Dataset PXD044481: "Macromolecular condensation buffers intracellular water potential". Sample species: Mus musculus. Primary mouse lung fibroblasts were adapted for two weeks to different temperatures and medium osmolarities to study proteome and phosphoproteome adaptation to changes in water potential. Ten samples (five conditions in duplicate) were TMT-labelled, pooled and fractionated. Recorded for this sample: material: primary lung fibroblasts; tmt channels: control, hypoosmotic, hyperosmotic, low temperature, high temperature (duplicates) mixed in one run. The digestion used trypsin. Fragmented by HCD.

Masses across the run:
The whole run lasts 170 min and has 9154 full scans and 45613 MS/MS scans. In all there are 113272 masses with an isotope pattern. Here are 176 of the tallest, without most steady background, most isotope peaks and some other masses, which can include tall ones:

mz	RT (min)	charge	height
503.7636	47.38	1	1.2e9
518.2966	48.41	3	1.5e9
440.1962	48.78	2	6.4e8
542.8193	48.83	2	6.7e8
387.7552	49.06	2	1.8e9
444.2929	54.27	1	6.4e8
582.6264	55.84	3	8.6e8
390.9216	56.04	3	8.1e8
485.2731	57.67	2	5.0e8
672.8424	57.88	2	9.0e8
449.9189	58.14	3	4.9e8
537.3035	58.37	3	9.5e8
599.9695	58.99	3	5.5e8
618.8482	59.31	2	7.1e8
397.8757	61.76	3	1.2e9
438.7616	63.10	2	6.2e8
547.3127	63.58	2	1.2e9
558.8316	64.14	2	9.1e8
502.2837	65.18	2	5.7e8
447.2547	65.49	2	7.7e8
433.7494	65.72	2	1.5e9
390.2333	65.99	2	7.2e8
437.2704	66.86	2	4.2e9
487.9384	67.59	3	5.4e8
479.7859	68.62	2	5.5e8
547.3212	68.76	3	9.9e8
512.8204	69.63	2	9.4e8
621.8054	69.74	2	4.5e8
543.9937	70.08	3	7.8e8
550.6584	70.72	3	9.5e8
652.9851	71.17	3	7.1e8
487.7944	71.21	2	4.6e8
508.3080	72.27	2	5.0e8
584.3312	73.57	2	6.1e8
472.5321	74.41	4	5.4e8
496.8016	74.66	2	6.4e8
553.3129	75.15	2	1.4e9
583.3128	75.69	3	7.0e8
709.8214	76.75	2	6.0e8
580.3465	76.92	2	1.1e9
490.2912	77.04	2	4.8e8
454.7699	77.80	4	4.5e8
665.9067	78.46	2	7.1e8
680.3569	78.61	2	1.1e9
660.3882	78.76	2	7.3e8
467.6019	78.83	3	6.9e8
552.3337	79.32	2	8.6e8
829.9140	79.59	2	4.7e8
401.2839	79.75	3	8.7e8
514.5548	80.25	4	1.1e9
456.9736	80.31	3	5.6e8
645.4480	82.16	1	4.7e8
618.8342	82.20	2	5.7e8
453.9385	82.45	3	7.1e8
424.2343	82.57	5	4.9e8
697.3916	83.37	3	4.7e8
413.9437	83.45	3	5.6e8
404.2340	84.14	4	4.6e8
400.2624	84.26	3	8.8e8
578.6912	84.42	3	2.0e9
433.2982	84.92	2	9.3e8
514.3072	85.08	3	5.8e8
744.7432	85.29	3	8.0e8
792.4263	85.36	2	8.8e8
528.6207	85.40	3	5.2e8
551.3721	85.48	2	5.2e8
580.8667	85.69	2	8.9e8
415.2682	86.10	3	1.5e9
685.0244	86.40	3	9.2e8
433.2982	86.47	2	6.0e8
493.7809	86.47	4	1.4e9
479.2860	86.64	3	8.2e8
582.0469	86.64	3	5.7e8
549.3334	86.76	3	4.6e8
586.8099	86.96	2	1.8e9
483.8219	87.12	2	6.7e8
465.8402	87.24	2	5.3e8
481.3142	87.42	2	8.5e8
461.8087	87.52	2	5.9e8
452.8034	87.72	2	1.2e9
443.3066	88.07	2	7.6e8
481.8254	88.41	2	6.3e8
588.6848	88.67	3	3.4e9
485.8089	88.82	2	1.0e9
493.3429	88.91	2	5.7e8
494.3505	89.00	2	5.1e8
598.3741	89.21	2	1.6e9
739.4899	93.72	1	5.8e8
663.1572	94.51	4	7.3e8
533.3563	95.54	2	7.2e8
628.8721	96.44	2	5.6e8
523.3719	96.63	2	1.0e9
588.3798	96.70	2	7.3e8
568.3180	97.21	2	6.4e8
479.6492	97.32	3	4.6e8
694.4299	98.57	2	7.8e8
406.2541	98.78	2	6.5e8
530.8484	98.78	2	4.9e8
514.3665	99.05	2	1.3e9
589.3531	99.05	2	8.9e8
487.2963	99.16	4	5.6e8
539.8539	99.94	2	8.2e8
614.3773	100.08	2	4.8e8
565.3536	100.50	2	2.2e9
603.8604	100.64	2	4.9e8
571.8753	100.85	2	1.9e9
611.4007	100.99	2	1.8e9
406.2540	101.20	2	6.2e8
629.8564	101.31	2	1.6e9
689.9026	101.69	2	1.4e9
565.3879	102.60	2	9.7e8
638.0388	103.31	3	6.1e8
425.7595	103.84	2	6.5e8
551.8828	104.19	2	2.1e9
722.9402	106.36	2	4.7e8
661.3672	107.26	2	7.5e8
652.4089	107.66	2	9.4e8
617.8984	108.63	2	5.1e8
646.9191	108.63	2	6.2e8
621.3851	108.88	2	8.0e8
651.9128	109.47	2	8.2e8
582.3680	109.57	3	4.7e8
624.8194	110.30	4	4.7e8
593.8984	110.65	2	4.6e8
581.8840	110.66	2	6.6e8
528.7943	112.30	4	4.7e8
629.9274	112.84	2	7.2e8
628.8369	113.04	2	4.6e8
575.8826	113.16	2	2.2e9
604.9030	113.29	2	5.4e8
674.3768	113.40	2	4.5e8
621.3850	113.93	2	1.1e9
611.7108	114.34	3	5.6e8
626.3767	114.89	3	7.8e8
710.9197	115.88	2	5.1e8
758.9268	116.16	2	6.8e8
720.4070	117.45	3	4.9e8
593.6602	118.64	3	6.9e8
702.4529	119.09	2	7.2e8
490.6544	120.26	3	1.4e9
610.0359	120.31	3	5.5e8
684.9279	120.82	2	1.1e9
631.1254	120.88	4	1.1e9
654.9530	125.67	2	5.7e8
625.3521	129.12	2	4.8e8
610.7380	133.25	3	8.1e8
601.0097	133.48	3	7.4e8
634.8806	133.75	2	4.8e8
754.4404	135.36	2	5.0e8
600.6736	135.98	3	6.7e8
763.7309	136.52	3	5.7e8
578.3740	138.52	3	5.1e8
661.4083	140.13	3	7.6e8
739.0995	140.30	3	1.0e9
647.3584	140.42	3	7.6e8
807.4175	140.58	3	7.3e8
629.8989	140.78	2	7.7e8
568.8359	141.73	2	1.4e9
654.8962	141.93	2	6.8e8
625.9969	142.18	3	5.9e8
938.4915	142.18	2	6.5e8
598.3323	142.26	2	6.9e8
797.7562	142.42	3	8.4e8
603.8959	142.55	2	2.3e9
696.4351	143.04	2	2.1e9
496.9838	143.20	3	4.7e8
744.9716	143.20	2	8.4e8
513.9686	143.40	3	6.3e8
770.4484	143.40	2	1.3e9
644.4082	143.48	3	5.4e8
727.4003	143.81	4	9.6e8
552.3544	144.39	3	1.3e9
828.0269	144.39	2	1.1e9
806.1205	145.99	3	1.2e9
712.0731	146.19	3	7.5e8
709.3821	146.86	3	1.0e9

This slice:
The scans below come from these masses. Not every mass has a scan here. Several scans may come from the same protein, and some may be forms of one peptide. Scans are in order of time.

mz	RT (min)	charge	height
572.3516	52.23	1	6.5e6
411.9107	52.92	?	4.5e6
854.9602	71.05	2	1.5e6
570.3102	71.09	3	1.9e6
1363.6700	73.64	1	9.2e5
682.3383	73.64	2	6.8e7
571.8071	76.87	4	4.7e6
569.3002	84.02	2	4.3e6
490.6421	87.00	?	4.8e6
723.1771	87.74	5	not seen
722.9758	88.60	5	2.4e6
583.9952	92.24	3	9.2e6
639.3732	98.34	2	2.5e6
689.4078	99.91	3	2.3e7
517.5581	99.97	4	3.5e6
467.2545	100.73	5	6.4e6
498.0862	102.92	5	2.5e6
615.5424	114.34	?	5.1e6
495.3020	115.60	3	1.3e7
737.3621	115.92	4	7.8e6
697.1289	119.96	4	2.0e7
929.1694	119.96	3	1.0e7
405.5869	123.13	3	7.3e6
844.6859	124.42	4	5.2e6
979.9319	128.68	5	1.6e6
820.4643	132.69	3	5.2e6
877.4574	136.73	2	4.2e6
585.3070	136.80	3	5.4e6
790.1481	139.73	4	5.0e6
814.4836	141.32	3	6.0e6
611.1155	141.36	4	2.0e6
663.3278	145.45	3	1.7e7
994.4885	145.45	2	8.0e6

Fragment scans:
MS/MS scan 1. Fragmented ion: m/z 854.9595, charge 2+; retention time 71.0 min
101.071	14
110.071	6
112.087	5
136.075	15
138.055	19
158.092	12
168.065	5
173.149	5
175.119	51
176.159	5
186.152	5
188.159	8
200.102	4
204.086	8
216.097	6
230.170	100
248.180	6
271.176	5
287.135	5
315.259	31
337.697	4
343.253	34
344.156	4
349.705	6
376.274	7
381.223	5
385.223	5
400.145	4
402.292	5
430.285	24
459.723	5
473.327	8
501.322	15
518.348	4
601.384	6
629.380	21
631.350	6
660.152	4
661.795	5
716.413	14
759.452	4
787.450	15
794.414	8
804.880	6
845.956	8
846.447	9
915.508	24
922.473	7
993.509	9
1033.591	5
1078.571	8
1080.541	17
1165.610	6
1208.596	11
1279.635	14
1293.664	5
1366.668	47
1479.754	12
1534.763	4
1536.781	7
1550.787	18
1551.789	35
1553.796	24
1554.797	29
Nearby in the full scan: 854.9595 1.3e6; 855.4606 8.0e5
Leading candidate: [+229.1629]-LSAQSAQYSQQLR
Confidence: high
Protein: F-BAR and double SH3 domains protein 1 (Fchsd1, Q6PFY1)
Peak annotations: 101.071: Imm-Q, 112.087: Imm-R-NH3, 136.075: Imm-Y, 158.092: y1-NH3, 175.119: y1, 200.102: int. AQ, 216.097: int. QS, 230.170: intact tag, 271.176: y2-NH3, 287.135: int. SAQ, 315.259: a1, 343.253: b1, 344.156: int. SQQ, 402.292: a2, 430.285: b2, 473.327: a3, 501.322: b3, 601.384: a4, 629.380: b4, 631.350: y5, 716.413: b5, 759.452: a6, 787.450: b6, 794.414: y6, 845.956: precursor-H2O^2, 846.447: precursor-NH3^2, 915.508: b7, 922.473: y7, 993.509: y8, 1078.571: b8, 1080.541: y9, 1165.610: b9, 1208.596: y10, 1279.635: y11, 1293.664: b10, 1366.668: y12

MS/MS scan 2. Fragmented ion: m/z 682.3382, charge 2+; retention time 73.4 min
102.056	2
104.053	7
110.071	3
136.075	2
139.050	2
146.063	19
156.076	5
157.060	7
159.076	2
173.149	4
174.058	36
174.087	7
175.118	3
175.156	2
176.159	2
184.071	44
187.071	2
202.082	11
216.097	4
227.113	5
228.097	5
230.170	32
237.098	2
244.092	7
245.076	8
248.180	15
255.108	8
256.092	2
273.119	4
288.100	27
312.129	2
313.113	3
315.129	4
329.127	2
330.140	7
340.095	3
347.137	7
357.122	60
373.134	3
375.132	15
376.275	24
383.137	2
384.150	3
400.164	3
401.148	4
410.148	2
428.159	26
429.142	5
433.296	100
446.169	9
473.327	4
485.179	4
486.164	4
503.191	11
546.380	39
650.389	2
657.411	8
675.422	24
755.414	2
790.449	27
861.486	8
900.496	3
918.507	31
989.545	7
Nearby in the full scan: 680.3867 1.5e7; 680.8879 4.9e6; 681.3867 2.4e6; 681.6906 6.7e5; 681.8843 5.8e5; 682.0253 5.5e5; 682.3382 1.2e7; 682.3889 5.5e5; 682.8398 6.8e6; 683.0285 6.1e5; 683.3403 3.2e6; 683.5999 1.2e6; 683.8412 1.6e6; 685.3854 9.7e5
Leading candidate: [+42.0106]-MNSAGADEIGK[+229.1629]
Confidence: high
Protein: DAZ-associated protein 1 (Dazap1, Q9JII5)
Peak annotations: 102.056: Imm-E, 104.053: Imm-M, 146.063: a1, 159.076: int. SA, 174.058: b1, 174.087: int. NS-CO, 184.071: int. NS-H2O, 187.071: int. AD, 202.082: int. NS, 216.097: int. SAG, 230.170: intact tag, 244.092: int. GAD, 245.076: int. DE, 255.108: int. NSA-H2O, 273.119: int. NSA, 288.100: b2, 315.129: int. AGAD, 330.140: int. NSAG, 347.137: a3, 357.122: b3-H2O, 373.134: int. GADE, 375.132: b3, 376.275: y1, 428.159: b4-H2O, 429.142: b4-NH3, 433.296: y2, 446.169: b4, 485.179: b5-H2O, 486.164: b5-NH3, 503.191: b5, 546.380: y3, 657.411: y4-H2O, 675.422: y4, 790.449: y5, 861.486: y6, 900.496: y7-H2O, 918.507: y7, 989.545: y8

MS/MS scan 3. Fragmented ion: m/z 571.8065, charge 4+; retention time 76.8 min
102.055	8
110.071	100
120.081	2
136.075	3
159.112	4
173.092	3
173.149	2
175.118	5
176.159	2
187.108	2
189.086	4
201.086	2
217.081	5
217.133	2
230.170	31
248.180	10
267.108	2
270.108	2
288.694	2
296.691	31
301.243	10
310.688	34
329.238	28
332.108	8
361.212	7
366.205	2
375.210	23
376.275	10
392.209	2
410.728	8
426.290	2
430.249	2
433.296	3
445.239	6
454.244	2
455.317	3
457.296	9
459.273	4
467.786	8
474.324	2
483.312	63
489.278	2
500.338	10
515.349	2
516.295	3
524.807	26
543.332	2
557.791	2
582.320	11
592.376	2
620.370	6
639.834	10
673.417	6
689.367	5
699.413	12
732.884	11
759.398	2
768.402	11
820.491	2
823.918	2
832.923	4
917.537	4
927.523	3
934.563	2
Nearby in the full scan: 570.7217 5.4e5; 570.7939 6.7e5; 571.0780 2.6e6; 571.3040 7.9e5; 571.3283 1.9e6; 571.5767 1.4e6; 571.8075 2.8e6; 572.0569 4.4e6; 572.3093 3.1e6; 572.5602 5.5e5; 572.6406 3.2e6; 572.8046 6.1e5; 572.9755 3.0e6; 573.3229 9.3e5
Leading candidate: [+229.1629]-VPGHEASVDDNPFGTRK[+229.1629]
Confidence: high
Protein: Liprin-beta-1 (Ppfibp1, Q8C8U0)
Peak annotations: 102.055: Imm-E, 110.071: Imm-H, 120.081: Imm-F, 159.112: int. SV-CO, 173.092: int. EA-CO, 187.108: int. SV, 201.086: int. EA, 230.170: intact tag, 267.108: int. HE, 301.243: a1, 310.688: b4^2, 329.238: b1, 366.205: b5-H2O^2, 375.210: b5^2, 376.275: y1, 410.728: b6^2, 426.290: b2, 445.239: b7-H2O^2, 454.244: b7^2, 455.317: a3, 459.273: y6-NH3^2, 467.786: y6^2, 483.312: b3, 515.349: y2-NH3, 516.295: y7-NH3^2, 524.807: y7^2, 582.320: y8^2, 592.376: a4, 620.370: b4, 639.834: y9^2, 673.417: y4-NH3, 689.367: y10^2, 732.884: y11^2, 759.398: y12-H2O^2, 768.402: y12^2, 820.491: y5-NH3, 823.918: y13-H2O^2, 832.923: y13^2, 917.537: y6-NH3, 934.563: y6

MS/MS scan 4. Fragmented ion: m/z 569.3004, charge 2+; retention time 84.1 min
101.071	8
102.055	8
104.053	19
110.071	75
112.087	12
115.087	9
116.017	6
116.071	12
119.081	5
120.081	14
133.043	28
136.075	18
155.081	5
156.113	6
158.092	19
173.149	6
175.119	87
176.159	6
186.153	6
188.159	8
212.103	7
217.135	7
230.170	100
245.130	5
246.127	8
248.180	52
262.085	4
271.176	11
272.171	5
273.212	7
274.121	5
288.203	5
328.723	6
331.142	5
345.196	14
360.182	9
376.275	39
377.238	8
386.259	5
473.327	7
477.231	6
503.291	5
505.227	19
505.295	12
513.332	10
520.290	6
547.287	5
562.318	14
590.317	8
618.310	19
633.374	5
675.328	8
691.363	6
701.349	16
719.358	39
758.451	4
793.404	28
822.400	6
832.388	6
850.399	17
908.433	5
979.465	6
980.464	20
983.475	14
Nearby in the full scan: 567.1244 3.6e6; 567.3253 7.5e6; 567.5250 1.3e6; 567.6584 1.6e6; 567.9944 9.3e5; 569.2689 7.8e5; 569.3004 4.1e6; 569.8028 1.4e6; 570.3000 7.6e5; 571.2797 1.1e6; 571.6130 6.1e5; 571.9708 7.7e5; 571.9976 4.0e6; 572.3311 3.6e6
Leading candidate: [+229.1629]-DC[+57.0215]LTMLR
Confidence: high
Protein: Protein WWC2 (Wwc2, Q6NXJ0)
Peak annotations: 104.053: Imm-M, 112.087: Imm-R-NH3, 133.043: Imm-C(cam), 158.092: y1-NH3, 175.119: y1, 230.170: intact tag, 271.176: y2-NH3, 288.203: y2, 345.196: b1, 477.231: a2, 505.227: b2, 520.290: y4, 590.317: a3, 618.310: b3, 633.374: y5, 691.363: a4, 701.349: b4-H2O, 719.358: b4, 793.404: y6, 822.400: a5, 832.388: b5-H2O, 850.399: b5

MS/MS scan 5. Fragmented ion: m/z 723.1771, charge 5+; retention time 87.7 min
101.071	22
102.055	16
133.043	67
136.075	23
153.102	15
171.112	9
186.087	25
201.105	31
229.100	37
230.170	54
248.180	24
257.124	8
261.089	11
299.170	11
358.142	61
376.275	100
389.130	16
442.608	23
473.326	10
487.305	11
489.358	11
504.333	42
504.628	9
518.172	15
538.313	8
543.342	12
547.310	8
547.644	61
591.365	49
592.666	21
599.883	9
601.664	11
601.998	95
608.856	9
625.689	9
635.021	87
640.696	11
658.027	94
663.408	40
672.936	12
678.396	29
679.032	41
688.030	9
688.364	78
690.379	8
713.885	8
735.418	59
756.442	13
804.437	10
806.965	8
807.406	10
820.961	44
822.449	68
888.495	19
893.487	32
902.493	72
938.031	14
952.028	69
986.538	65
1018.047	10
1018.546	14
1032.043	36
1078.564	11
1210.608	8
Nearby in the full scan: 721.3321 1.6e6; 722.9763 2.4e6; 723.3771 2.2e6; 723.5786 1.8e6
Leading candidate: [+229.1629]-K[+229.1629]K[+229.1629]HEDGEEYVC[+57.0215]PMELGQASGSSQK[+229.1629] via the M+1 peak
Confidence: high
Protein: Liprin-beta-1 (Ppfibp1, Q8C8U0)
Peak annotations: 101.071: Imm-Q, 102.055: Imm-E, 133.043: Imm-C(cam), 136.075: Imm-Y, 171.112: int. LG, 186.087: int. GQ, 201.105: int. PM-CO, 229.100: int. PM, 230.170: intact tag, 257.124: int. GQA, 261.089: int. ME, 299.170: int. LGQ, 358.142: int. PME, 376.275: y1, 389.130: int. C[+57.0215]PM, 442.608: b5^3, 487.305: y2-NH3, 504.333: y2, 504.628: b7^3, 518.172: int. C[+57.0215]PME, 547.644: b8^3, 591.365: y3, 601.998: b9^3, 635.021: b10^3, 663.408: b5^2, 678.396: y4, 688.364: b11^3, 735.418: y5, 756.442: b7^2, 804.437: y6-H2O, 807.406: b14^3, 820.961: b8^2, 822.449: y6, 893.487: y7, 902.493: b9^2, 952.028: b10^2, 1032.043: b11^2, 1078.564: y9, 1210.608: b14^2

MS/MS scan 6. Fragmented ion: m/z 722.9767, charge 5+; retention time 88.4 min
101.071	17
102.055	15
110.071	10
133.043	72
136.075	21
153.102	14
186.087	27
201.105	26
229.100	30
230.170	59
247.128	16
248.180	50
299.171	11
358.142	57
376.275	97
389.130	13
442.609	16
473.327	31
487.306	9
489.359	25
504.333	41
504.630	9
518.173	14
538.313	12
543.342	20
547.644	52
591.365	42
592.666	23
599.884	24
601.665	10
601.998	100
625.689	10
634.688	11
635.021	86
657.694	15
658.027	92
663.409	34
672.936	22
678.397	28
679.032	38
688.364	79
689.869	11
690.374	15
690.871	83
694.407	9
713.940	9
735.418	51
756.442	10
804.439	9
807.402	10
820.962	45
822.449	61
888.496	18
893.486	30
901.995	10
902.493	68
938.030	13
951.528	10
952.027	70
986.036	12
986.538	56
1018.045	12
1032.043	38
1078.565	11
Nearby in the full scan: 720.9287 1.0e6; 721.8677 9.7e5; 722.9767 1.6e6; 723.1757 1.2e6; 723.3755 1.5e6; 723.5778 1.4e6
Leading candidate: [+229.1629]-K[+229.1629]K[+229.1629]HEDGEEYVC[+57.0215]PMELGQASGSSQK[+229.1629]
Confidence: high
Protein: Liprin-beta-1 (Ppfibp1, Q8C8U0)
Peak annotations: 101.071: Imm-Q, 102.055: Imm-E, 110.071: Imm-H, 133.043: Imm-C(cam), 136.075: Imm-Y, 186.087: int. GQ, 201.105: int. PM-CO, 229.100: int. PM, 230.170: intact tag, 299.171: int. LGQ, 358.142: int. PME, 376.275: y1, 389.130: int. C[+57.0215]PM, 442.609: b5^3, 487.306: y2-NH3, 504.333: y2, 504.630: b7^3, 518.173: int. C[+57.0215]PME, 547.644: b8^3, 591.365: y3, 601.998: b9^3, 635.021: b10^3, 663.409: b5^2, 678.397: y4, 688.364: b11^3, 735.418: y5, 756.442: b7^2, 804.439: y6-H2O, 807.402: b14^3, 820.962: b8^2, 822.449: y6, 893.486: y7, 902.493: b9^2, 952.027: b10^2, 1032.043: b11^2, 1078.565: y9

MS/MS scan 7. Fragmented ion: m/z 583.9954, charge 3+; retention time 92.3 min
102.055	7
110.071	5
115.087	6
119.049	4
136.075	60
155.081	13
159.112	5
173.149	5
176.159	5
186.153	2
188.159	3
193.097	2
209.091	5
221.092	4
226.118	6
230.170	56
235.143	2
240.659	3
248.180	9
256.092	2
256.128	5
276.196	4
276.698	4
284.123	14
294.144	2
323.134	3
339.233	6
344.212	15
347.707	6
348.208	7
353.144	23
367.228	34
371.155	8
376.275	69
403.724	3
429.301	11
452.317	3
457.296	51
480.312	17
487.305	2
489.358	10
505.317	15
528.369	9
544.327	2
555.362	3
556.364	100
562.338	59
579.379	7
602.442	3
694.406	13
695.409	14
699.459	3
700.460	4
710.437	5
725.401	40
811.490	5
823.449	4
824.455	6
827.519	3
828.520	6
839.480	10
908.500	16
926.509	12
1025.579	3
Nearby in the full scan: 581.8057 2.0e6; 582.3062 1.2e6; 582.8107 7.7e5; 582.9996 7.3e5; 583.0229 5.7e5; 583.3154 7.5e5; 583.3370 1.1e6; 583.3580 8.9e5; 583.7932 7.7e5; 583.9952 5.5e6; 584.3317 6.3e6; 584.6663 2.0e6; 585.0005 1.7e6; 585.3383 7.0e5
Leading candidate: [+229.1629]-NLVPGESVYGEK[+229.1629]
Confidence: high
Protein: rRNA 2'-O-methyltransferase fibrillarin (Fbl, P35550)
Peak annotations: 102.055: Imm-E, 136.075: Imm-Y, 155.081: int. PG, 193.097: int. YG-CO, 221.092: int. YG, 230.170: intact tag, 284.123: int. PGE, 344.212: b1, 371.155: int. PGES, 376.275: y1, 429.301: a2, 457.296: b2, 487.305: y2-H2O, 505.317: y2, 528.369: a3, 544.327: y3-H2O, 556.364: b3, 562.338: y3, 710.437: b5, 725.401: y4, 811.490: a6, 839.480: b6, 908.500: b7-H2O, 926.509: b7, 1025.579: b8

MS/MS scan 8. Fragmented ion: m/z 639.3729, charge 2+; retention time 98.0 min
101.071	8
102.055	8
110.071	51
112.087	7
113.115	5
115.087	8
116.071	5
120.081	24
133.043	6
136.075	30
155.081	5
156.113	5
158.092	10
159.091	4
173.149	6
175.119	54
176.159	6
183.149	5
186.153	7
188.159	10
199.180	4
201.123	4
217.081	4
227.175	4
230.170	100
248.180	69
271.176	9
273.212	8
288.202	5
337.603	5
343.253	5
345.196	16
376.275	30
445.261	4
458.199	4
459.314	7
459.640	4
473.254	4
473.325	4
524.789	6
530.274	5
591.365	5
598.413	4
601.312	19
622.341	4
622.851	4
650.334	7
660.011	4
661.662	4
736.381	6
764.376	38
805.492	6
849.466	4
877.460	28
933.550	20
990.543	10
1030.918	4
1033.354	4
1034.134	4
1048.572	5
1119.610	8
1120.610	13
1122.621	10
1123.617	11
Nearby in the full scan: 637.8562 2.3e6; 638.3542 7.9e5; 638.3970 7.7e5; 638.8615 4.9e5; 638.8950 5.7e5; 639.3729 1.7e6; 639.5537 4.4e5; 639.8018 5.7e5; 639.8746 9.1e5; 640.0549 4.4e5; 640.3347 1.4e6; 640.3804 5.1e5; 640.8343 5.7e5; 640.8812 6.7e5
Leading candidate: [+229.1629]-DQGAYLILR
Confidence: high
Protein: Protein HGH1 homolog (Hgh1, Q8C3I8)
Peak annotations: 101.071: Imm-Q, 112.087: Imm-R-NH3, 136.075: Imm-Y, 158.092: y1-NH3, 175.119: y1, 230.170: intact tag, 271.176: y2-NH3, 288.202: y2, 345.196: b1, 445.261: a2, 473.254: b2, 530.274: b3, 601.312: b4, 736.381: a5, 764.376: b5, 805.492: y7, 849.466: a6, 877.460: b6, 933.550: y8, 990.543: b7

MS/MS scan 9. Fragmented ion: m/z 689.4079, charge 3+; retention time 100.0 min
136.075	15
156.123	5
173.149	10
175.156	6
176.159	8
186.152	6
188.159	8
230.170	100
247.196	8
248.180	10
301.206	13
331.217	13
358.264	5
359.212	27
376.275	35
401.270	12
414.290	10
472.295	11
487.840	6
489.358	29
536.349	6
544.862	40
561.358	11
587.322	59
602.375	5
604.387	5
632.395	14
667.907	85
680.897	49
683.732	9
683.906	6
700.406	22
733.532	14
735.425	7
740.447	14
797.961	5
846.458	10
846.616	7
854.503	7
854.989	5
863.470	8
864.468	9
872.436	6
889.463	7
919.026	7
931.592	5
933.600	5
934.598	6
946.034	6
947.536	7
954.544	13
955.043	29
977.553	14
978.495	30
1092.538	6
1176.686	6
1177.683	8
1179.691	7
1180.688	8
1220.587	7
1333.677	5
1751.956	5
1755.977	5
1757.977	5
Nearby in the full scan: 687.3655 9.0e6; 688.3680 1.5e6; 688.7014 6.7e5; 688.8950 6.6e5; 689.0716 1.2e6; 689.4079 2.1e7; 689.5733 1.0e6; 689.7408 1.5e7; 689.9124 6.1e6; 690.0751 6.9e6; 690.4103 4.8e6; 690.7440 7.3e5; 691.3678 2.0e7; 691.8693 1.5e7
Leading candidate: [+229.1629]-ELDLYDNQIK[+229.1629]K[+229.1629]
Confidence: high
Protein: Protein phosphatase 1 regulatory subunit 7 (Ppp1r7, Q3UM45)
Peak annotations: 136.075: Imm-Y, 230.170: intact tag, 331.217: a1, 358.264: y1-H2O, 359.212: b1, 376.275: y1, 472.295: b2, 487.840: y4^2, 536.349: y5-NH3^2, 544.862: y5^2, 587.322: b3, 602.375: y6^2, 683.732: precursor-NH3^3, 683.906: y7^2, 700.406: b4, 733.532: y2, 740.447: y8^2, 797.961: y9^2, 846.616: y3, 854.503: y10^2, 863.470: b5, 978.495: b6, 1092.538: b7, 1220.587: b8, 1333.677: b9

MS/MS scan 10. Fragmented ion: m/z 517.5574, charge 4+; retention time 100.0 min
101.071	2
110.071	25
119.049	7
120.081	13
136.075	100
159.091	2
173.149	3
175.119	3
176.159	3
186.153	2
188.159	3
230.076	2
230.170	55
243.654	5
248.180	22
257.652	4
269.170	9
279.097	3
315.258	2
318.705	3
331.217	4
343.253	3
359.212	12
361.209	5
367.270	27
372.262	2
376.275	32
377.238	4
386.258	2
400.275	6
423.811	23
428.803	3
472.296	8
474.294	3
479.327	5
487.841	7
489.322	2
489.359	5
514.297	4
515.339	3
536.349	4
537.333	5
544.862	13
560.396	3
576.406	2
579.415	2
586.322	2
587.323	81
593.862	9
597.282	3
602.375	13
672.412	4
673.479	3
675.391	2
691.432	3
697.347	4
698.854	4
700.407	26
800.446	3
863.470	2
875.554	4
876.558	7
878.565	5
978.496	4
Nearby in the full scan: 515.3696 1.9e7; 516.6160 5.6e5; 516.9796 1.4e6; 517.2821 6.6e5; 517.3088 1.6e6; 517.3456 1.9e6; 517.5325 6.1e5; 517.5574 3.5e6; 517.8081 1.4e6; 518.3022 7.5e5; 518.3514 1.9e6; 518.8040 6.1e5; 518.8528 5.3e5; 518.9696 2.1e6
Leading candidate: [+229.1629]-ELDLYDNQIK[+229.1629]K[+229.1629] via the M+1 peak
Confidence: high
Protein: Protein phosphatase 1 regulatory subunit 7 (Ppp1r7, Q3UM45)
Peak annotations: 101.071: Imm-Q, 136.075: Imm-Y, 230.076: int. DN, 230.170: intact tag, 279.097: int. YD, 331.217: a1, 359.212: b1, 367.270: y2^2, 376.275: y1, 423.811: y3^2, 472.296: b2, 479.327: y4-NH3^2, 487.841: y4^2, 536.349: y5-NH3^2, 544.862: y5^2, 587.323: b3, 593.862: y6-NH3^2, 602.375: y6^2, 672.412: a4, 675.391: y7-NH3^2, 700.407: b4, 863.470: b5, 978.496: b6

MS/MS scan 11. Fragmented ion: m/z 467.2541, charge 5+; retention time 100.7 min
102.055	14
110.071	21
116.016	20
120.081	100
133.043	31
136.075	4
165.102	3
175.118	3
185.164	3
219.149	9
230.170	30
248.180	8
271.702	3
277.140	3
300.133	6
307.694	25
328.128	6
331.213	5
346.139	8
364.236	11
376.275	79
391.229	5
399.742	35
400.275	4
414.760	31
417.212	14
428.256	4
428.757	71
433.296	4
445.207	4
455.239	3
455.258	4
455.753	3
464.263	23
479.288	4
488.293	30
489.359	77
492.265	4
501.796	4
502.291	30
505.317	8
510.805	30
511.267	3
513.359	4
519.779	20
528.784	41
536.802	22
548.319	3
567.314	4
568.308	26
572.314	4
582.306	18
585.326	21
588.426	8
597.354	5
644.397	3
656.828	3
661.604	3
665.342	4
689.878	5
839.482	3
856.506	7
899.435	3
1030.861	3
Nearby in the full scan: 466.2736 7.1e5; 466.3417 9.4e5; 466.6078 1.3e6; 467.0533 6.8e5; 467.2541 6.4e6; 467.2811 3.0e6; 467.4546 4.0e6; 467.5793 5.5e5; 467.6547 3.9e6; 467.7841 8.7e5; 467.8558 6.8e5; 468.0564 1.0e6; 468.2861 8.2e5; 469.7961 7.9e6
Leading candidate: [+229.1629]-IRDLEFC[+57.0215]LEEHREK[+229.1629]
Confidence: high
Protein: Liprin-beta-1 (Ppfibp1, Q8C8U0)
Peak annotations: 102.055: Imm-E, 110.071: Imm-H, 120.081: Imm-F, 133.043: Imm-C(cam), 230.170: intact tag, 307.694: b3^2, 331.213: y3^2, 364.236: b4^2, 376.275: y1, 391.229: y4-NH3^2, 399.742: y4^2, 428.757: b5^2, 455.258: y5-H2O^2, 455.753: y5-NH3^2, 464.263: y5^2, 488.293: y2-NH3, 502.291: b6^2, 505.317: y2, 519.779: y6-H2O^2, 528.784: y6^2, 582.306: b7^2, 585.326: y7^2, 597.354: b3-NH3, 644.397: y3-NH3, 656.828: y8-NH3^2, 665.342: y8^2, 839.482: b5-NH3, 856.506: b5

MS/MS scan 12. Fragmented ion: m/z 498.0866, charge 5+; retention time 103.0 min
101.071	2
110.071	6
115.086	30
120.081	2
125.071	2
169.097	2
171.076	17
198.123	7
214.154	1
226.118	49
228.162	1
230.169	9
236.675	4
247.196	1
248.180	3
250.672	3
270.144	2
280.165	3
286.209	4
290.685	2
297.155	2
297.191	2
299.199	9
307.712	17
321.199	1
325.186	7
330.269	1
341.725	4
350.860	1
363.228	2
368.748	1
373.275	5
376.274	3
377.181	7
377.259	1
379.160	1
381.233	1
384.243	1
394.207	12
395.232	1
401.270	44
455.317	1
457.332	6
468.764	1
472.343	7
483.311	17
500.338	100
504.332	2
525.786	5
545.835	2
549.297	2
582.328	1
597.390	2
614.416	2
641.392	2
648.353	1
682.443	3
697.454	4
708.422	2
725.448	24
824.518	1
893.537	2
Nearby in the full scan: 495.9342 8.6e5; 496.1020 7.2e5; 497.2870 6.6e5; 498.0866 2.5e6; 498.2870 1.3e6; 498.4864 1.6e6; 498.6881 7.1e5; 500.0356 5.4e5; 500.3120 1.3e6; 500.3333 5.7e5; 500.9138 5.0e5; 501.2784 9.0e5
Leading candidate: [+229.1629]-HLATHFNLLIGAEAQHQK[+229.1629]
Confidence: fairly high
Protein: Liprin-beta-1 (Ppfibp1, Q8C8U0)
Peak annotations: 101.071: Imm-Q, 110.071: Imm-H, 120.081: Imm-F, 230.169: intact tag, 321.199: y3^2, 350.860: b7^3, 376.274: y1, 395.232: b5^2, 468.764: b6^2, 504.332: y2, 525.786: b7^2, 549.297: y8^2, 582.328: b8^2, 641.392: y3

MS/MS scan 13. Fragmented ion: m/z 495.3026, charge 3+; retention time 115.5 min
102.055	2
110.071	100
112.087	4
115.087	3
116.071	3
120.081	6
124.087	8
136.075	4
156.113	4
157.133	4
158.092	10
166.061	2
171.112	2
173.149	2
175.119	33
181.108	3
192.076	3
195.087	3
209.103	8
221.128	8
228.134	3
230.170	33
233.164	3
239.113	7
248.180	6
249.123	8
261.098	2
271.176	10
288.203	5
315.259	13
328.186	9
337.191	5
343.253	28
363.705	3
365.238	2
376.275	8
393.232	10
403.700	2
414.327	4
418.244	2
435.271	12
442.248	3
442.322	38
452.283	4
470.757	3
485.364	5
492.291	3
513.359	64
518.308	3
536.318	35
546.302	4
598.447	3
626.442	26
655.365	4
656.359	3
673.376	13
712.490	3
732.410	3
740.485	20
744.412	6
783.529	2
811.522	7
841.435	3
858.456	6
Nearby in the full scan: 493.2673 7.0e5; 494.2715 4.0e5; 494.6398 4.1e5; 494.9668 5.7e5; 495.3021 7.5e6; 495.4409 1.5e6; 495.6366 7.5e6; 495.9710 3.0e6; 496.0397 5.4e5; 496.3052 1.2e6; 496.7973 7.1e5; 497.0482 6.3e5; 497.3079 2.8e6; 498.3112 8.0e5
Leading candidate: [+229.1629]-IVALNAHTFLR
Confidence: high
Protein: rRNA 2'-O-methyltransferase fibrillarin (Fbl, P35550) (or a close relative)
Peak annotations: 110.071: Imm-H, 112.087: Imm-R-NH3, 120.081: Imm-F, 158.092: y1-NH3, 171.112: int. VA, 175.119: y1, 181.108: int. AH-CO, 209.103: int. AH, 221.128: int. TF-CO, 228.134: int. LN, 230.170: intact tag, 239.113: int. HT, 249.123: int. TF, 271.176: y2-NH3, 288.203: y2, 315.259: a1, 328.186: y5-H2O^2, 337.191: y5^2, 343.253: b1, 363.705: y6-H2O^2, 414.327: a2, 418.244: y3-NH3, 435.271: y3, 442.322: b2, 485.364: a3, 513.359: b3, 518.308: y4-H2O, 536.318: y4, 598.447: a4, 626.442: b4, 655.365: y5-H2O, 673.376: y5, 712.490: a5, 740.485: b5, 744.412: y6, 783.529: a6, 811.522: b6, 841.435: y7-NH3, 858.456: y7

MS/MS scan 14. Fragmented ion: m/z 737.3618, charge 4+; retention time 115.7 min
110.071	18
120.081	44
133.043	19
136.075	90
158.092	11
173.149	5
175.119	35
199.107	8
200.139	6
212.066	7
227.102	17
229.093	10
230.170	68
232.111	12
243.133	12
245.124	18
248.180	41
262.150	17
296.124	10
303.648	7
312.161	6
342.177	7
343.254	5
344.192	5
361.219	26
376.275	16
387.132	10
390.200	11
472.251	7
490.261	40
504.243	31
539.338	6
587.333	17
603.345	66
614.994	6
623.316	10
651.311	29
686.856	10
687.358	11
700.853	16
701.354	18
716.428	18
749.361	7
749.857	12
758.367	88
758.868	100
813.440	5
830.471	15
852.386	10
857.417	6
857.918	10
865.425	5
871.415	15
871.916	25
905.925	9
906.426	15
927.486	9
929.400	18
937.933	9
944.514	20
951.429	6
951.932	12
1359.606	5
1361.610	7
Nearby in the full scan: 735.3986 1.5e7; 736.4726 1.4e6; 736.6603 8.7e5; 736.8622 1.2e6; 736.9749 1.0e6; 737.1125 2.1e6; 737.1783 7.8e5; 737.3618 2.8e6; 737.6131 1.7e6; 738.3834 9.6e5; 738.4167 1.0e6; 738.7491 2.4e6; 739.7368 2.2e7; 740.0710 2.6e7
Leading candidate: [+229.1629]-C[+57.0215]NFYDNK[+229.1629]DPEC[+57.0215]VNNLLEVSR via the M+2 peak
Confidence: high
Protein: Lysosomal protective protein (Ctsa, P16675)
Peak annotations: 120.081: Imm-F, 133.043: Imm-C(cam), 136.075: Imm-Y, 158.092: y1-NH3, 175.119: y1, 199.107: int. PE-CO, 227.102: int. PE, 229.093: int. NN, 230.170: intact tag, 243.133: int. LE, 245.124: y2-NH3, 262.150: y2, 342.177: int. NNL, 344.192: y3-NH3, 361.219: y3, 387.132: int. PEC[+57.0215], 390.200: b1, 472.251: y4-H2O, 490.261: y4, 504.243: b2, 587.333: int. DNK[+229.1629], 603.345: y5, 623.316: a3, 651.311: b3, 700.853: b7^2, 701.354: b7^2 iso1, 716.428: y6, 749.361: b8-H2O^2, 749.857: b8-NH3^2, 758.367: b8^2, 758.868: b8^2 iso1, 813.440: y7-NH3, 830.471: y7, 871.415: b10^2, 871.916: b10^2 iso1, 927.486: y8-NH3, 929.400: b5, 944.514: y8, 951.429: b11^2, 951.932: b11^2 iso1

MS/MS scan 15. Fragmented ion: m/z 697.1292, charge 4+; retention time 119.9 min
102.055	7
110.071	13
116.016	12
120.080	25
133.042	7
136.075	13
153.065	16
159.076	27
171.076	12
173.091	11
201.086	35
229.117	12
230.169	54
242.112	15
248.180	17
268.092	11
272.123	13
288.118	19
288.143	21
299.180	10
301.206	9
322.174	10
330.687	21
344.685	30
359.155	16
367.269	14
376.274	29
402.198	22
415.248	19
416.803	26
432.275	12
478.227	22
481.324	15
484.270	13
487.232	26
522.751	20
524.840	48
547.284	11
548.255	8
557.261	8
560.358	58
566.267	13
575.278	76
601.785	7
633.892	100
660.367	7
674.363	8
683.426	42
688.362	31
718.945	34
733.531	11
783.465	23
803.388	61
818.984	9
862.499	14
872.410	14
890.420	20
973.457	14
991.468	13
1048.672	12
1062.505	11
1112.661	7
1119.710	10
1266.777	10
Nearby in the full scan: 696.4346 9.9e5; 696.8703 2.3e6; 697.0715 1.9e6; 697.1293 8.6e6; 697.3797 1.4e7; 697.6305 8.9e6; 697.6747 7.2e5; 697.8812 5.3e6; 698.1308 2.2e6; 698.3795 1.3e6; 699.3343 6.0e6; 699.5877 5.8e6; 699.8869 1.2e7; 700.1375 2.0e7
Leading candidate: [+229.1629]-ANC[+57.0215]IDSTASAEAVFASEVK[+229.1629]K[+229.1629]
Confidence: high
Protein: rRNA 2'-O-methyltransferase fibrillarin (Fbl, P35550)
Peak annotations: 102.055: Imm-E, 120.080: Imm-F, 133.042: Imm-C(cam), 159.076: int. AS, 173.091: int. TA, 201.086: int. AE, 229.117: int. ID, 230.169: intact tag, 272.123: int. AEA, 288.118: int. SAE, 301.206: b1, 359.155: int. ASAE, 367.269: y2^2, 376.274: y1, 415.248: b2, 416.803: y3^2, 481.324: y4^2, 524.840: y5^2, 547.284: a3, 560.358: y6^2, 575.278: b3, 633.892: y7^2, 660.367: a4, 683.426: y8^2, 688.362: b4, 718.945: y9^2, 733.531: y2, 783.465: y10^2, 803.388: b5, 818.984: y11^2, 862.499: y12^2, 872.410: b6-H2O, 890.420: b6, 973.457: b7-H2O, 991.468: b7, 1048.672: y5, 1062.505: b8, 1119.710: y6, 1266.777: y7

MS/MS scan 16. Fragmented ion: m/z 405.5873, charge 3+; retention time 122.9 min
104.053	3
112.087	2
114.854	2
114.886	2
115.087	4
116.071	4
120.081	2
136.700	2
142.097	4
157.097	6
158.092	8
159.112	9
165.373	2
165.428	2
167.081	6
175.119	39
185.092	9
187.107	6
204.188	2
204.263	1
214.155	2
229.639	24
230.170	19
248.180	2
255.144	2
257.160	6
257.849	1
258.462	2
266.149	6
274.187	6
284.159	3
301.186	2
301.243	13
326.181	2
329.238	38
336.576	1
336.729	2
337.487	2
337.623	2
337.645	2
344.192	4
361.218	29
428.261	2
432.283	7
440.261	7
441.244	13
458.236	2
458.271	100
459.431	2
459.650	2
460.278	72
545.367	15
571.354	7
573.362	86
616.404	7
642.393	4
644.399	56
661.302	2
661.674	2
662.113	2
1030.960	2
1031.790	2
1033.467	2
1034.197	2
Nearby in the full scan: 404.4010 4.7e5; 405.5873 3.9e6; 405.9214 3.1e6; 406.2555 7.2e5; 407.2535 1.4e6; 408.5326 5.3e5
Leading candidate: [+229.1629]-VMLALPSVR
Confidence: high
Protein: Protein phosphatase 1 regulatory subunit 7 (Ppp1r7, Q3UM45)
Peak annotations: 104.053: Imm-M, 112.087: Imm-R-NH3, 157.097: int. PS-CO, 158.092: y1-NH3, 159.112: int. SV-CO, 167.081: int. PS-H2O, 175.119: y1, 185.092: int. PS, 187.107: int. SV, 229.639: y4^2, 230.170: intact tag, 257.160: y2-NH3, 266.149: int. PSV-H2O, 274.187: y2, 284.159: int. PSV, 301.243: a1, 329.238: b1, 344.192: y3-NH3, 361.218: y3, 432.283: a2, 440.261: y4-H2O, 441.244: y4-NH3, 458.271: y4, 460.278: b2, 545.367: a3, 571.354: y5, 573.362: b3, 616.404: a4, 642.393: y6, 644.399: b4

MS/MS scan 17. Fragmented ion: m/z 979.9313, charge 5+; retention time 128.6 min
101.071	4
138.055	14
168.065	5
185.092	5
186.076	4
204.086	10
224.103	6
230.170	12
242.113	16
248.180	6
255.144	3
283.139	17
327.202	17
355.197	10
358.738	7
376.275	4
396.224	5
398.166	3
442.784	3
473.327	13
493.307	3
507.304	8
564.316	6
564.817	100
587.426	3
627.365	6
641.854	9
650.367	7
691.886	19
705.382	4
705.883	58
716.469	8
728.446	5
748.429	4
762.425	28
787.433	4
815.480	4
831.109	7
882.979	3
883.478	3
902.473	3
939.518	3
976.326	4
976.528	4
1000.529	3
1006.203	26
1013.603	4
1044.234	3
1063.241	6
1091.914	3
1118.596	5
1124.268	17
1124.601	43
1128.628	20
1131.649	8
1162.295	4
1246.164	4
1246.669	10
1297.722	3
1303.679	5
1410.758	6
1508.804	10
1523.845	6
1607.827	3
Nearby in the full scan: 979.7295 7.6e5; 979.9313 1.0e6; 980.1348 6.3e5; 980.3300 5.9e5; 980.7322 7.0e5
Leading candidate: [+229.1629]-K[+229.1629]EPAEDPGQLPSGLPTLVDK[+229.1629]ETNTDEVVDSNMAVRPK[+229.1629] via the M+2 peak
Confidence: high
Protein: Protein WWC2 (Wwc2, Q6NXJ0)
Peak annotations: 101.071: Imm-Q, 185.092: int. PS, 224.103: int. PSG-H2O, 230.170: intact tag, 242.113: int. PSG, 283.139: int. PGQ, 355.197: int. LPSG, 358.738: b2^2, 376.275: y1, 396.224: int. PGQL, 398.166: int. DPGQ, 442.784: b4^2, 473.327: y2, 507.304: b5^2, 564.817: b6^2, 587.426: b1, 641.854: b8^2, 705.883: b9^2, 716.469: b2, 762.425: b10^2, 787.433: y12^2, 831.109: y18^3, 882.979: b13^2, 883.478: b13^2 iso1, 902.473: y20^3, 939.518: b14^2, 1006.203: y23^3, 1013.603: b5, 1091.914: y26^3, 1124.268: y27^3, 1124.601: y27^3 iso1, 1128.628: b6, 1131.649: y8, 1246.164: y18^2, 1246.669: y9, 1303.679: y19^2, 1410.758: b9, 1508.804: y23^2, 1523.845: b10

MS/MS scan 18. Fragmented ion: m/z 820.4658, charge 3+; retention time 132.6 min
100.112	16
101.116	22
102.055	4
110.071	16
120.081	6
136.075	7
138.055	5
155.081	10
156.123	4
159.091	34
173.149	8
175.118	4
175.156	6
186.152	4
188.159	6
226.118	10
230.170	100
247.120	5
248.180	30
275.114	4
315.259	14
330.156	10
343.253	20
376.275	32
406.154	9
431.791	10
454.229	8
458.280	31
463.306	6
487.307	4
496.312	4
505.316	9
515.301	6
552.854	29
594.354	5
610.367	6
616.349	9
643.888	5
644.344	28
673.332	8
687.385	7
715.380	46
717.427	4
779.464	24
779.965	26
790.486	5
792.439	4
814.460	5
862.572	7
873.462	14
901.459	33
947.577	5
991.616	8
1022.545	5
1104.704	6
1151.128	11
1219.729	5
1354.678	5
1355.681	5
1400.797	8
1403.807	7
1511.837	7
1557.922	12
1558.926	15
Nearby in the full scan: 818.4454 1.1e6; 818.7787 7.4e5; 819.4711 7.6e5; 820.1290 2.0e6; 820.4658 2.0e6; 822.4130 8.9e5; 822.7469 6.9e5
Leading candidate: [+229.1629]-LDGEAWPGALDIEK[+229.1629]EK[+229.1629] via the M+1 peak
Confidence: high
Protein: Protein WWC2 (Wwc2, Q6NXJ0)
Peak annotations: 102.055: Imm-E, 155.081: int. PG, 159.091: Imm-W, 226.118: int. PGA, 230.170: intact tag, 315.259: a1, 343.253: b1, 376.275: y1, 431.791: y3^2, 454.229: int. PGALD, 458.280: b2, 487.307: a3, 496.312: y4^2, 505.316: y2, 515.301: b3, 552.854: y5^2, 610.367: y6^2, 616.349: a4, 644.344: b4, 687.385: a5, 715.380: b5, 779.464: y10^2, 779.965: y10^2 iso1, 814.460: precursor-NH3^3, 862.572: y3, 873.462: a6, 901.459: b6, 991.616: y4, 1104.704: y5, 1219.729: y6, 1354.678: b11, 1355.681: b11 iso1, 1557.922: y10, 1558.926: y10 iso1

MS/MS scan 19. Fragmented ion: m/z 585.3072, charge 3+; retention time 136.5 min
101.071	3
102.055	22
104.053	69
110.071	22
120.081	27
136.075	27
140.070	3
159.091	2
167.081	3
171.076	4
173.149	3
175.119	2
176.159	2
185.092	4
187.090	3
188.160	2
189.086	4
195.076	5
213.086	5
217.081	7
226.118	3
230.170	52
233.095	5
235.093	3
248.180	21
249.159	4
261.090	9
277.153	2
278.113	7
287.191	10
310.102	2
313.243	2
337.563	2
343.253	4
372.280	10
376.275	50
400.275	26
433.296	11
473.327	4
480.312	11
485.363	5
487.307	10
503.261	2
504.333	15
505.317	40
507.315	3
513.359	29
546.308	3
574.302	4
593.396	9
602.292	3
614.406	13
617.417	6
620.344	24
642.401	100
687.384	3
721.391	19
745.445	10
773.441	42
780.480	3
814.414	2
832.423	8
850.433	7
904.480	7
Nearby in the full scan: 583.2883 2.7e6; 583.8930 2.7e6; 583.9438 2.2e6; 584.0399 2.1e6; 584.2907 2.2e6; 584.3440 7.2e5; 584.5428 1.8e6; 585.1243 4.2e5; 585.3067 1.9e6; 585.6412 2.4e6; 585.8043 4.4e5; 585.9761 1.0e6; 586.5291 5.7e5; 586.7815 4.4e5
Leading candidate: [+229.1629]-GLLEMMETDEK[+229.1629]
Confidence: high
Protein: Liprin-beta-1 (Ppfibp1, Q8C8U0)
Peak annotations: 102.055: Imm-E, 104.053: Imm-M, 189.086: int. TD-CO, 217.081: int. TD, 230.170: intact tag, 233.095: int. EM-CO, 261.090: int. EM, 287.191: b1, 372.280: a2, 376.275: y1, 400.275: b2, 485.363: a3, 487.307: y2-H2O, 505.317: y2, 513.359: b3, 614.406: a4, 620.344: y3, 642.401: b4, 721.391: y4, 745.445: a5, 773.441: b5, 832.423: y5-H2O, 850.433: y5, 904.480: b6

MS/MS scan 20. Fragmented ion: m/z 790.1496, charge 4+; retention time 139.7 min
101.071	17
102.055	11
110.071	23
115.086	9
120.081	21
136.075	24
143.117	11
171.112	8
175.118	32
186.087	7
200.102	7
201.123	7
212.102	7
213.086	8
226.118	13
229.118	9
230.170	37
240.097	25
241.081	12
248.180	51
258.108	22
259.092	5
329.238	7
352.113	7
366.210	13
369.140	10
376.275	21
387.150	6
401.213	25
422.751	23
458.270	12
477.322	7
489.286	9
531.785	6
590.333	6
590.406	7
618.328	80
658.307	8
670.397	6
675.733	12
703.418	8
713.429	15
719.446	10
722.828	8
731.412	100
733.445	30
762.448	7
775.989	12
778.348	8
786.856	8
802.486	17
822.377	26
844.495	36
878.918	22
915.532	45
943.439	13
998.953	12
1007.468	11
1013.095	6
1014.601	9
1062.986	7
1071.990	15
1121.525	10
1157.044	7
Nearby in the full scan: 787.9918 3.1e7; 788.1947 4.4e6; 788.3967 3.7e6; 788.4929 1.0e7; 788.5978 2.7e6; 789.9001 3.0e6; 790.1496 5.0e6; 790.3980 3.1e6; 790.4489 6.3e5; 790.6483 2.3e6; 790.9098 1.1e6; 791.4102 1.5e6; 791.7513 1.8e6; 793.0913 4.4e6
Leading candidate: [+229.1629]-TSAELLAVEQELAQEEEEEELRPER via the M+1 peak
Confidence: high
Protein: Protein WWC2 (Wwc2, Q6NXJ0)
Peak annotations: 101.071: Imm-Q, 102.055: Imm-E, 143.117: int. AV-CO, 171.112: int. AV, 175.118: y1, 200.102: int. AQ, 201.123: int. VE-CO, 229.118: int. VE, 230.170: intact tag, 240.097: int. EQ-H2O, 241.081: int. EE-H2O, 258.108: int. EQ, 259.092: int. EE, 369.140: int. EQE-H2O, 387.150: int. EQE, 401.213: y3, 489.286: b3, 590.333: a4, 618.328: b4, 658.307: y10^2, 670.397: y5, 703.418: a5, 722.828: y11^2, 731.412: b5, 778.348: y12-NH3^2, 786.856: y12^2, 822.377: y13^2, 844.495: b6, 878.918: y14^2, 915.532: b7, 943.439: y15^2, 998.953: y16-NH3^2, 1007.468: y16^2, 1014.601: b8, 1062.986: y17-H2O^2, 1071.990: y17^2, 1121.525: y18^2, 1157.044: y19^2

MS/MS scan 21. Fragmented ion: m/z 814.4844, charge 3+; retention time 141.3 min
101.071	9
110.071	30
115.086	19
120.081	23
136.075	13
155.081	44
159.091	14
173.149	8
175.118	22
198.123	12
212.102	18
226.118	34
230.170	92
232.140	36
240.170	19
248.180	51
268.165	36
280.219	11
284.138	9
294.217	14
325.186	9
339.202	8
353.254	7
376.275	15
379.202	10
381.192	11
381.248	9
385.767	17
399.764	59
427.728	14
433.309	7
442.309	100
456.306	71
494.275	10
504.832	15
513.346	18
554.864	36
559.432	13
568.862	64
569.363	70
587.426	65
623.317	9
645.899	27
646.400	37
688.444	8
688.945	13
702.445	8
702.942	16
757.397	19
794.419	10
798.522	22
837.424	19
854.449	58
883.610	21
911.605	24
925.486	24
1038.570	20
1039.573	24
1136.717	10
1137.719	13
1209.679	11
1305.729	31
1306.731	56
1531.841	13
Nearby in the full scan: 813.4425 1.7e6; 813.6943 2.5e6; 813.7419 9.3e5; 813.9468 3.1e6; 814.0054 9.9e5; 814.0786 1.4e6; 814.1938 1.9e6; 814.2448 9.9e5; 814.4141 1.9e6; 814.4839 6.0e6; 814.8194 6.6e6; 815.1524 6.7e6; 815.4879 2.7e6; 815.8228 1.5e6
Leading candidate: [+229.1629]-K[+229.1629]PNLPQPGILAPPWLEGR
Confidence: high
Protein: Antigen peptide transporter 2 (Tap2, P36371)
Peak annotations: 101.071: Imm-Q, 155.081: int. PG, 159.091: Imm-W, 175.118: y1, 198.123: int. PQ-CO, 212.102: int. PN, 226.118: int. PQ, 230.170: intact tag, 232.140: y2, 268.165: int. PGI, 284.138: int. PW, 294.217: b1^2, 325.186: int. PNL, 339.202: int. LPQ, 379.202: y6^2, 381.192: int. PPW, 381.248: int. PGIL, 399.764: b3^2, 427.728: y7^2, 456.306: b4^2, 494.275: int. PPWL, 504.832: b5^2, 559.432: a1, 568.862: b6^2, 569.363: b6^2 iso1, 587.426: b1, 623.317: int. PPWLE, 645.899: b8^2, 646.400: b8^2 iso1, 702.445: b9^2, 757.397: y6, 798.522: b3, 837.424: y7-NH3, 854.449: y7, 883.610: a4, 911.605: b4, 925.486: y8, 1038.570: y9, 1039.573: y9 iso1, 1136.717: b6, 1137.719: b6 iso1, 1305.729: y12

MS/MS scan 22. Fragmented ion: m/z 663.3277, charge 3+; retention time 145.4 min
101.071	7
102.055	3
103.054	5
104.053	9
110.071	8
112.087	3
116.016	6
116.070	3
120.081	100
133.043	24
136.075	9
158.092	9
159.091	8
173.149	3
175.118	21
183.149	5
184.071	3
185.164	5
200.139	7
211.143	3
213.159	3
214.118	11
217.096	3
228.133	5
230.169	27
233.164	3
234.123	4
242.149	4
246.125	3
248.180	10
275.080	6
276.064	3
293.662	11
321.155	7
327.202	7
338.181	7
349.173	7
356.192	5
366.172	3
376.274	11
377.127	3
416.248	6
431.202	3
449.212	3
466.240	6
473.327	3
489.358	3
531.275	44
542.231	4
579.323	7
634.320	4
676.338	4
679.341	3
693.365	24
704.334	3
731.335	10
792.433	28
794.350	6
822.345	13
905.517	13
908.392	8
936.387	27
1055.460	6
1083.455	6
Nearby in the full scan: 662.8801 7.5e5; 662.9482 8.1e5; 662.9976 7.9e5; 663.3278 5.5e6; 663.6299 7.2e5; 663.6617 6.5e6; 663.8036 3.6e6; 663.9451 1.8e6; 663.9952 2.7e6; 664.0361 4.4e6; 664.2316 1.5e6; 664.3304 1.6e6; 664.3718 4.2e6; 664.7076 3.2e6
Leading candidate: [+229.1629]-WDMC[+57.0215]NFLVNLQYR
Confidence: high
Protein: Lysosomal protective protein (Ctsa, P16675)
Peak annotations: 101.071: Imm-Q, 104.053: Imm-M, 112.087: Imm-R-NH3, 120.081: Imm-F, 133.043: Imm-C(cam), 136.075: Imm-Y, 158.092: y1-NH3, 159.091: Imm-W, 175.118: y1, 185.164: int. LV-CO, 200.139: int. NL-CO, 213.159: int. LV, 214.118: int. VN, 228.133: int. NL, 230.169: intact tag, 242.149: int. LQ, 275.080: int. C[+57.0215]N, 321.155: y2-NH3, 327.202: int. LVN, 338.181: y2, 356.192: int. NLQ, 416.248: b1, 449.212: y3-NH3, 466.240: y3, 531.275: b2, 579.323: y4, 634.320: a3, 676.338: y5-NH3, 693.365: y5, 792.433: y6, 794.350: a4, 822.345: b4, 905.517: y7, 908.392: a5, 936.387: b5, 1055.460: a6, 1083.455: b6

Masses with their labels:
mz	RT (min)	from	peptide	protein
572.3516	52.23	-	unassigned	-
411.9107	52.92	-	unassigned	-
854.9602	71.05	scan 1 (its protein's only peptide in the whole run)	[+229.1629]-LSAQSAQYSQQLR	Fchsd1 (rests on one peptide)
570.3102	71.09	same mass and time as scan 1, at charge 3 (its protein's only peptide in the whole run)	[+229.1629]-LSAQSAQYSQQLR	Fchsd1 (rests on one peptide)
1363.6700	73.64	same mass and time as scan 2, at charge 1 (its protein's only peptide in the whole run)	[+42.0106]-MNSAGADEIGK[+229.1629]	Dazap1 (rests on one peptide)
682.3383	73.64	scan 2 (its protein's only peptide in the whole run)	[+42.0106]-MNSAGADEIGK[+229.1629]	Dazap1 (rests on one peptide)
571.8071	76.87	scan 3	[+229.1629]-VPGHEASVDDNPFGTRK[+229.1629]	Ppfibp1
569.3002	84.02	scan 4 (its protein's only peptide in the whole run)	[+229.1629]-DC[+57.0215]LTMLR	Wwc2 (rests on one peptide)
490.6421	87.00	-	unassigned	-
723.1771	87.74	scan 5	[+229.1629]-K[+229.1629]K[+229.1629]HEDGEEYVC[+57.0215]PMELGQASGSSQK[+229.1629] via the M+1 peak	Ppfibp1
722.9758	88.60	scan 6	[+229.1629]-K[+229.1629]K[+229.1629]HEDGEEYVC[+57.0215]PMELGQASGSSQK[+229.1629]	Ppfibp1
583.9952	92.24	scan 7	[+229.1629]-NLVPGESVYGEK[+229.1629]	Fbl
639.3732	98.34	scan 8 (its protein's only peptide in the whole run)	[+229.1629]-DQGAYLILR	Hgh1 (rests on one peptide)
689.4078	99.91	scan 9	[+229.1629]-ELDLYDNQIK[+229.1629]K[+229.1629]	Ppp1r7
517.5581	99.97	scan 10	[+229.1629]-ELDLYDNQIK[+229.1629]K[+229.1629] via the M+1 peak	Ppp1r7
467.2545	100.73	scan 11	[+229.1629]-IRDLEFC[+57.0215]LEEHREK[+229.1629]	Ppfibp1
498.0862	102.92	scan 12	[+229.1629]-HLATHFNLLIGAEAQHQK[+229.1629]	Ppfibp1
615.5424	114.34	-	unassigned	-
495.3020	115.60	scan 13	[+229.1629]-IVALNAHTFLR	Fbl (or a close relative)
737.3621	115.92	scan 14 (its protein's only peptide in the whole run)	[+229.1629]-C[+57.0215]NFYDNK[+229.1629]DPEC[+57.0215]VNNLLEVSR via the M+2 peak	Ctsa (rests on one peptide)
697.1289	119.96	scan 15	[+229.1629]-ANC[+57.0215]IDSTASAEAVFASEVK[+229.1629]K[+229.1629]	Fbl
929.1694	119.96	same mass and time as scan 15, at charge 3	[+229.1629]-ANC[+57.0215]IDSTASAEAVFASEVK[+229.1629]K[+229.1629]	Fbl
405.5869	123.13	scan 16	[+229.1629]-VMLALPSVR	Ppp1r7
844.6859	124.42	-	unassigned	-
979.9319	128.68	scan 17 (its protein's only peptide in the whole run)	[+229.1629]-K[+229.1629]EPAEDPGQLPSGLPTLVDK[+229.1629]ETNTDEVVDSNMAVRPK[+229.1629] via the M+2 peak	Wwc2 (rests on one peptide)
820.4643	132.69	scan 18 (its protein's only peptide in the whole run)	[+229.1629]-LDGEAWPGALDIEK[+229.1629]EK[+229.1629] via the M+1 peak	Wwc2 (rests on one peptide)
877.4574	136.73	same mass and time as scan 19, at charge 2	[+229.1629]-GLLEMMETDEK[+229.1629]	Ppfibp1
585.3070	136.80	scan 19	[+229.1629]-GLLEMMETDEK[+229.1629]	Ppfibp1
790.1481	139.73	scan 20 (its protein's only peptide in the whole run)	[+229.1629]-TSAELLAVEQELAQEEEEEELRPER via the M+1 peak	Wwc2 (rests on one peptide)
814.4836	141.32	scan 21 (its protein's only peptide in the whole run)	[+229.1629]-K[+229.1629]PNLPQPGILAPPWLEGR	Tap2 (rests on one peptide)
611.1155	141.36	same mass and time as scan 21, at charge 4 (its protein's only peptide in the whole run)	[+229.1629]-K[+229.1629]PNLPQPGILAPPWLEGR	Tap2 (rests on one peptide)
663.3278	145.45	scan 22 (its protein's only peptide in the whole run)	[+229.1629]-WDMC[+57.0215]NFLVNLQYR	Ctsa (rests on one peptide)
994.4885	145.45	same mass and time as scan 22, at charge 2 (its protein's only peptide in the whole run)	[+229.1629]-WDMC[+57.0215]NFLVNLQYR	Ctsa (rests on one peptide)

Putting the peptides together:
- Scans 3, 5, 6, 11, 12 and 19: 5 peptides of Liprin-beta-1 (Ppfibp1, Q8C8U0). These scans cover residues 57-67, 134-147, 464-480, 824-841 and 875-898 of its 969 residues.
- Scans 4, 17, 18 and 20: 4 peptides of Protein WWC2 (Wwc2, Q6NXJ0). These scans cover residues 329-344, 864-888, 894-900 and 940-976 of its 1187 residues.
- Scans 7, 13 and 15: 3 peptides of rRNA 2'-O-methyltransferase fibrillarin (Fbl, P35550). These scans cover residues 116-127, 251-261 and 272-291 of its 327 residues. 1 of the peptides could also come from a close relative.
- Scans 9, 10 and 16: 2 peptides of Protein phosphatase 1 regulatory subunit 7 (Ppp1r7, Q3UM45). These scans cover residues 125-135 and 344-352 of its 361 residues.
- Scans 14 and 22: 2 peptides of Lysosomal protective protein (Ctsa, P16675). These scans cover residues 241-260 and 353-365 of its 474 residues.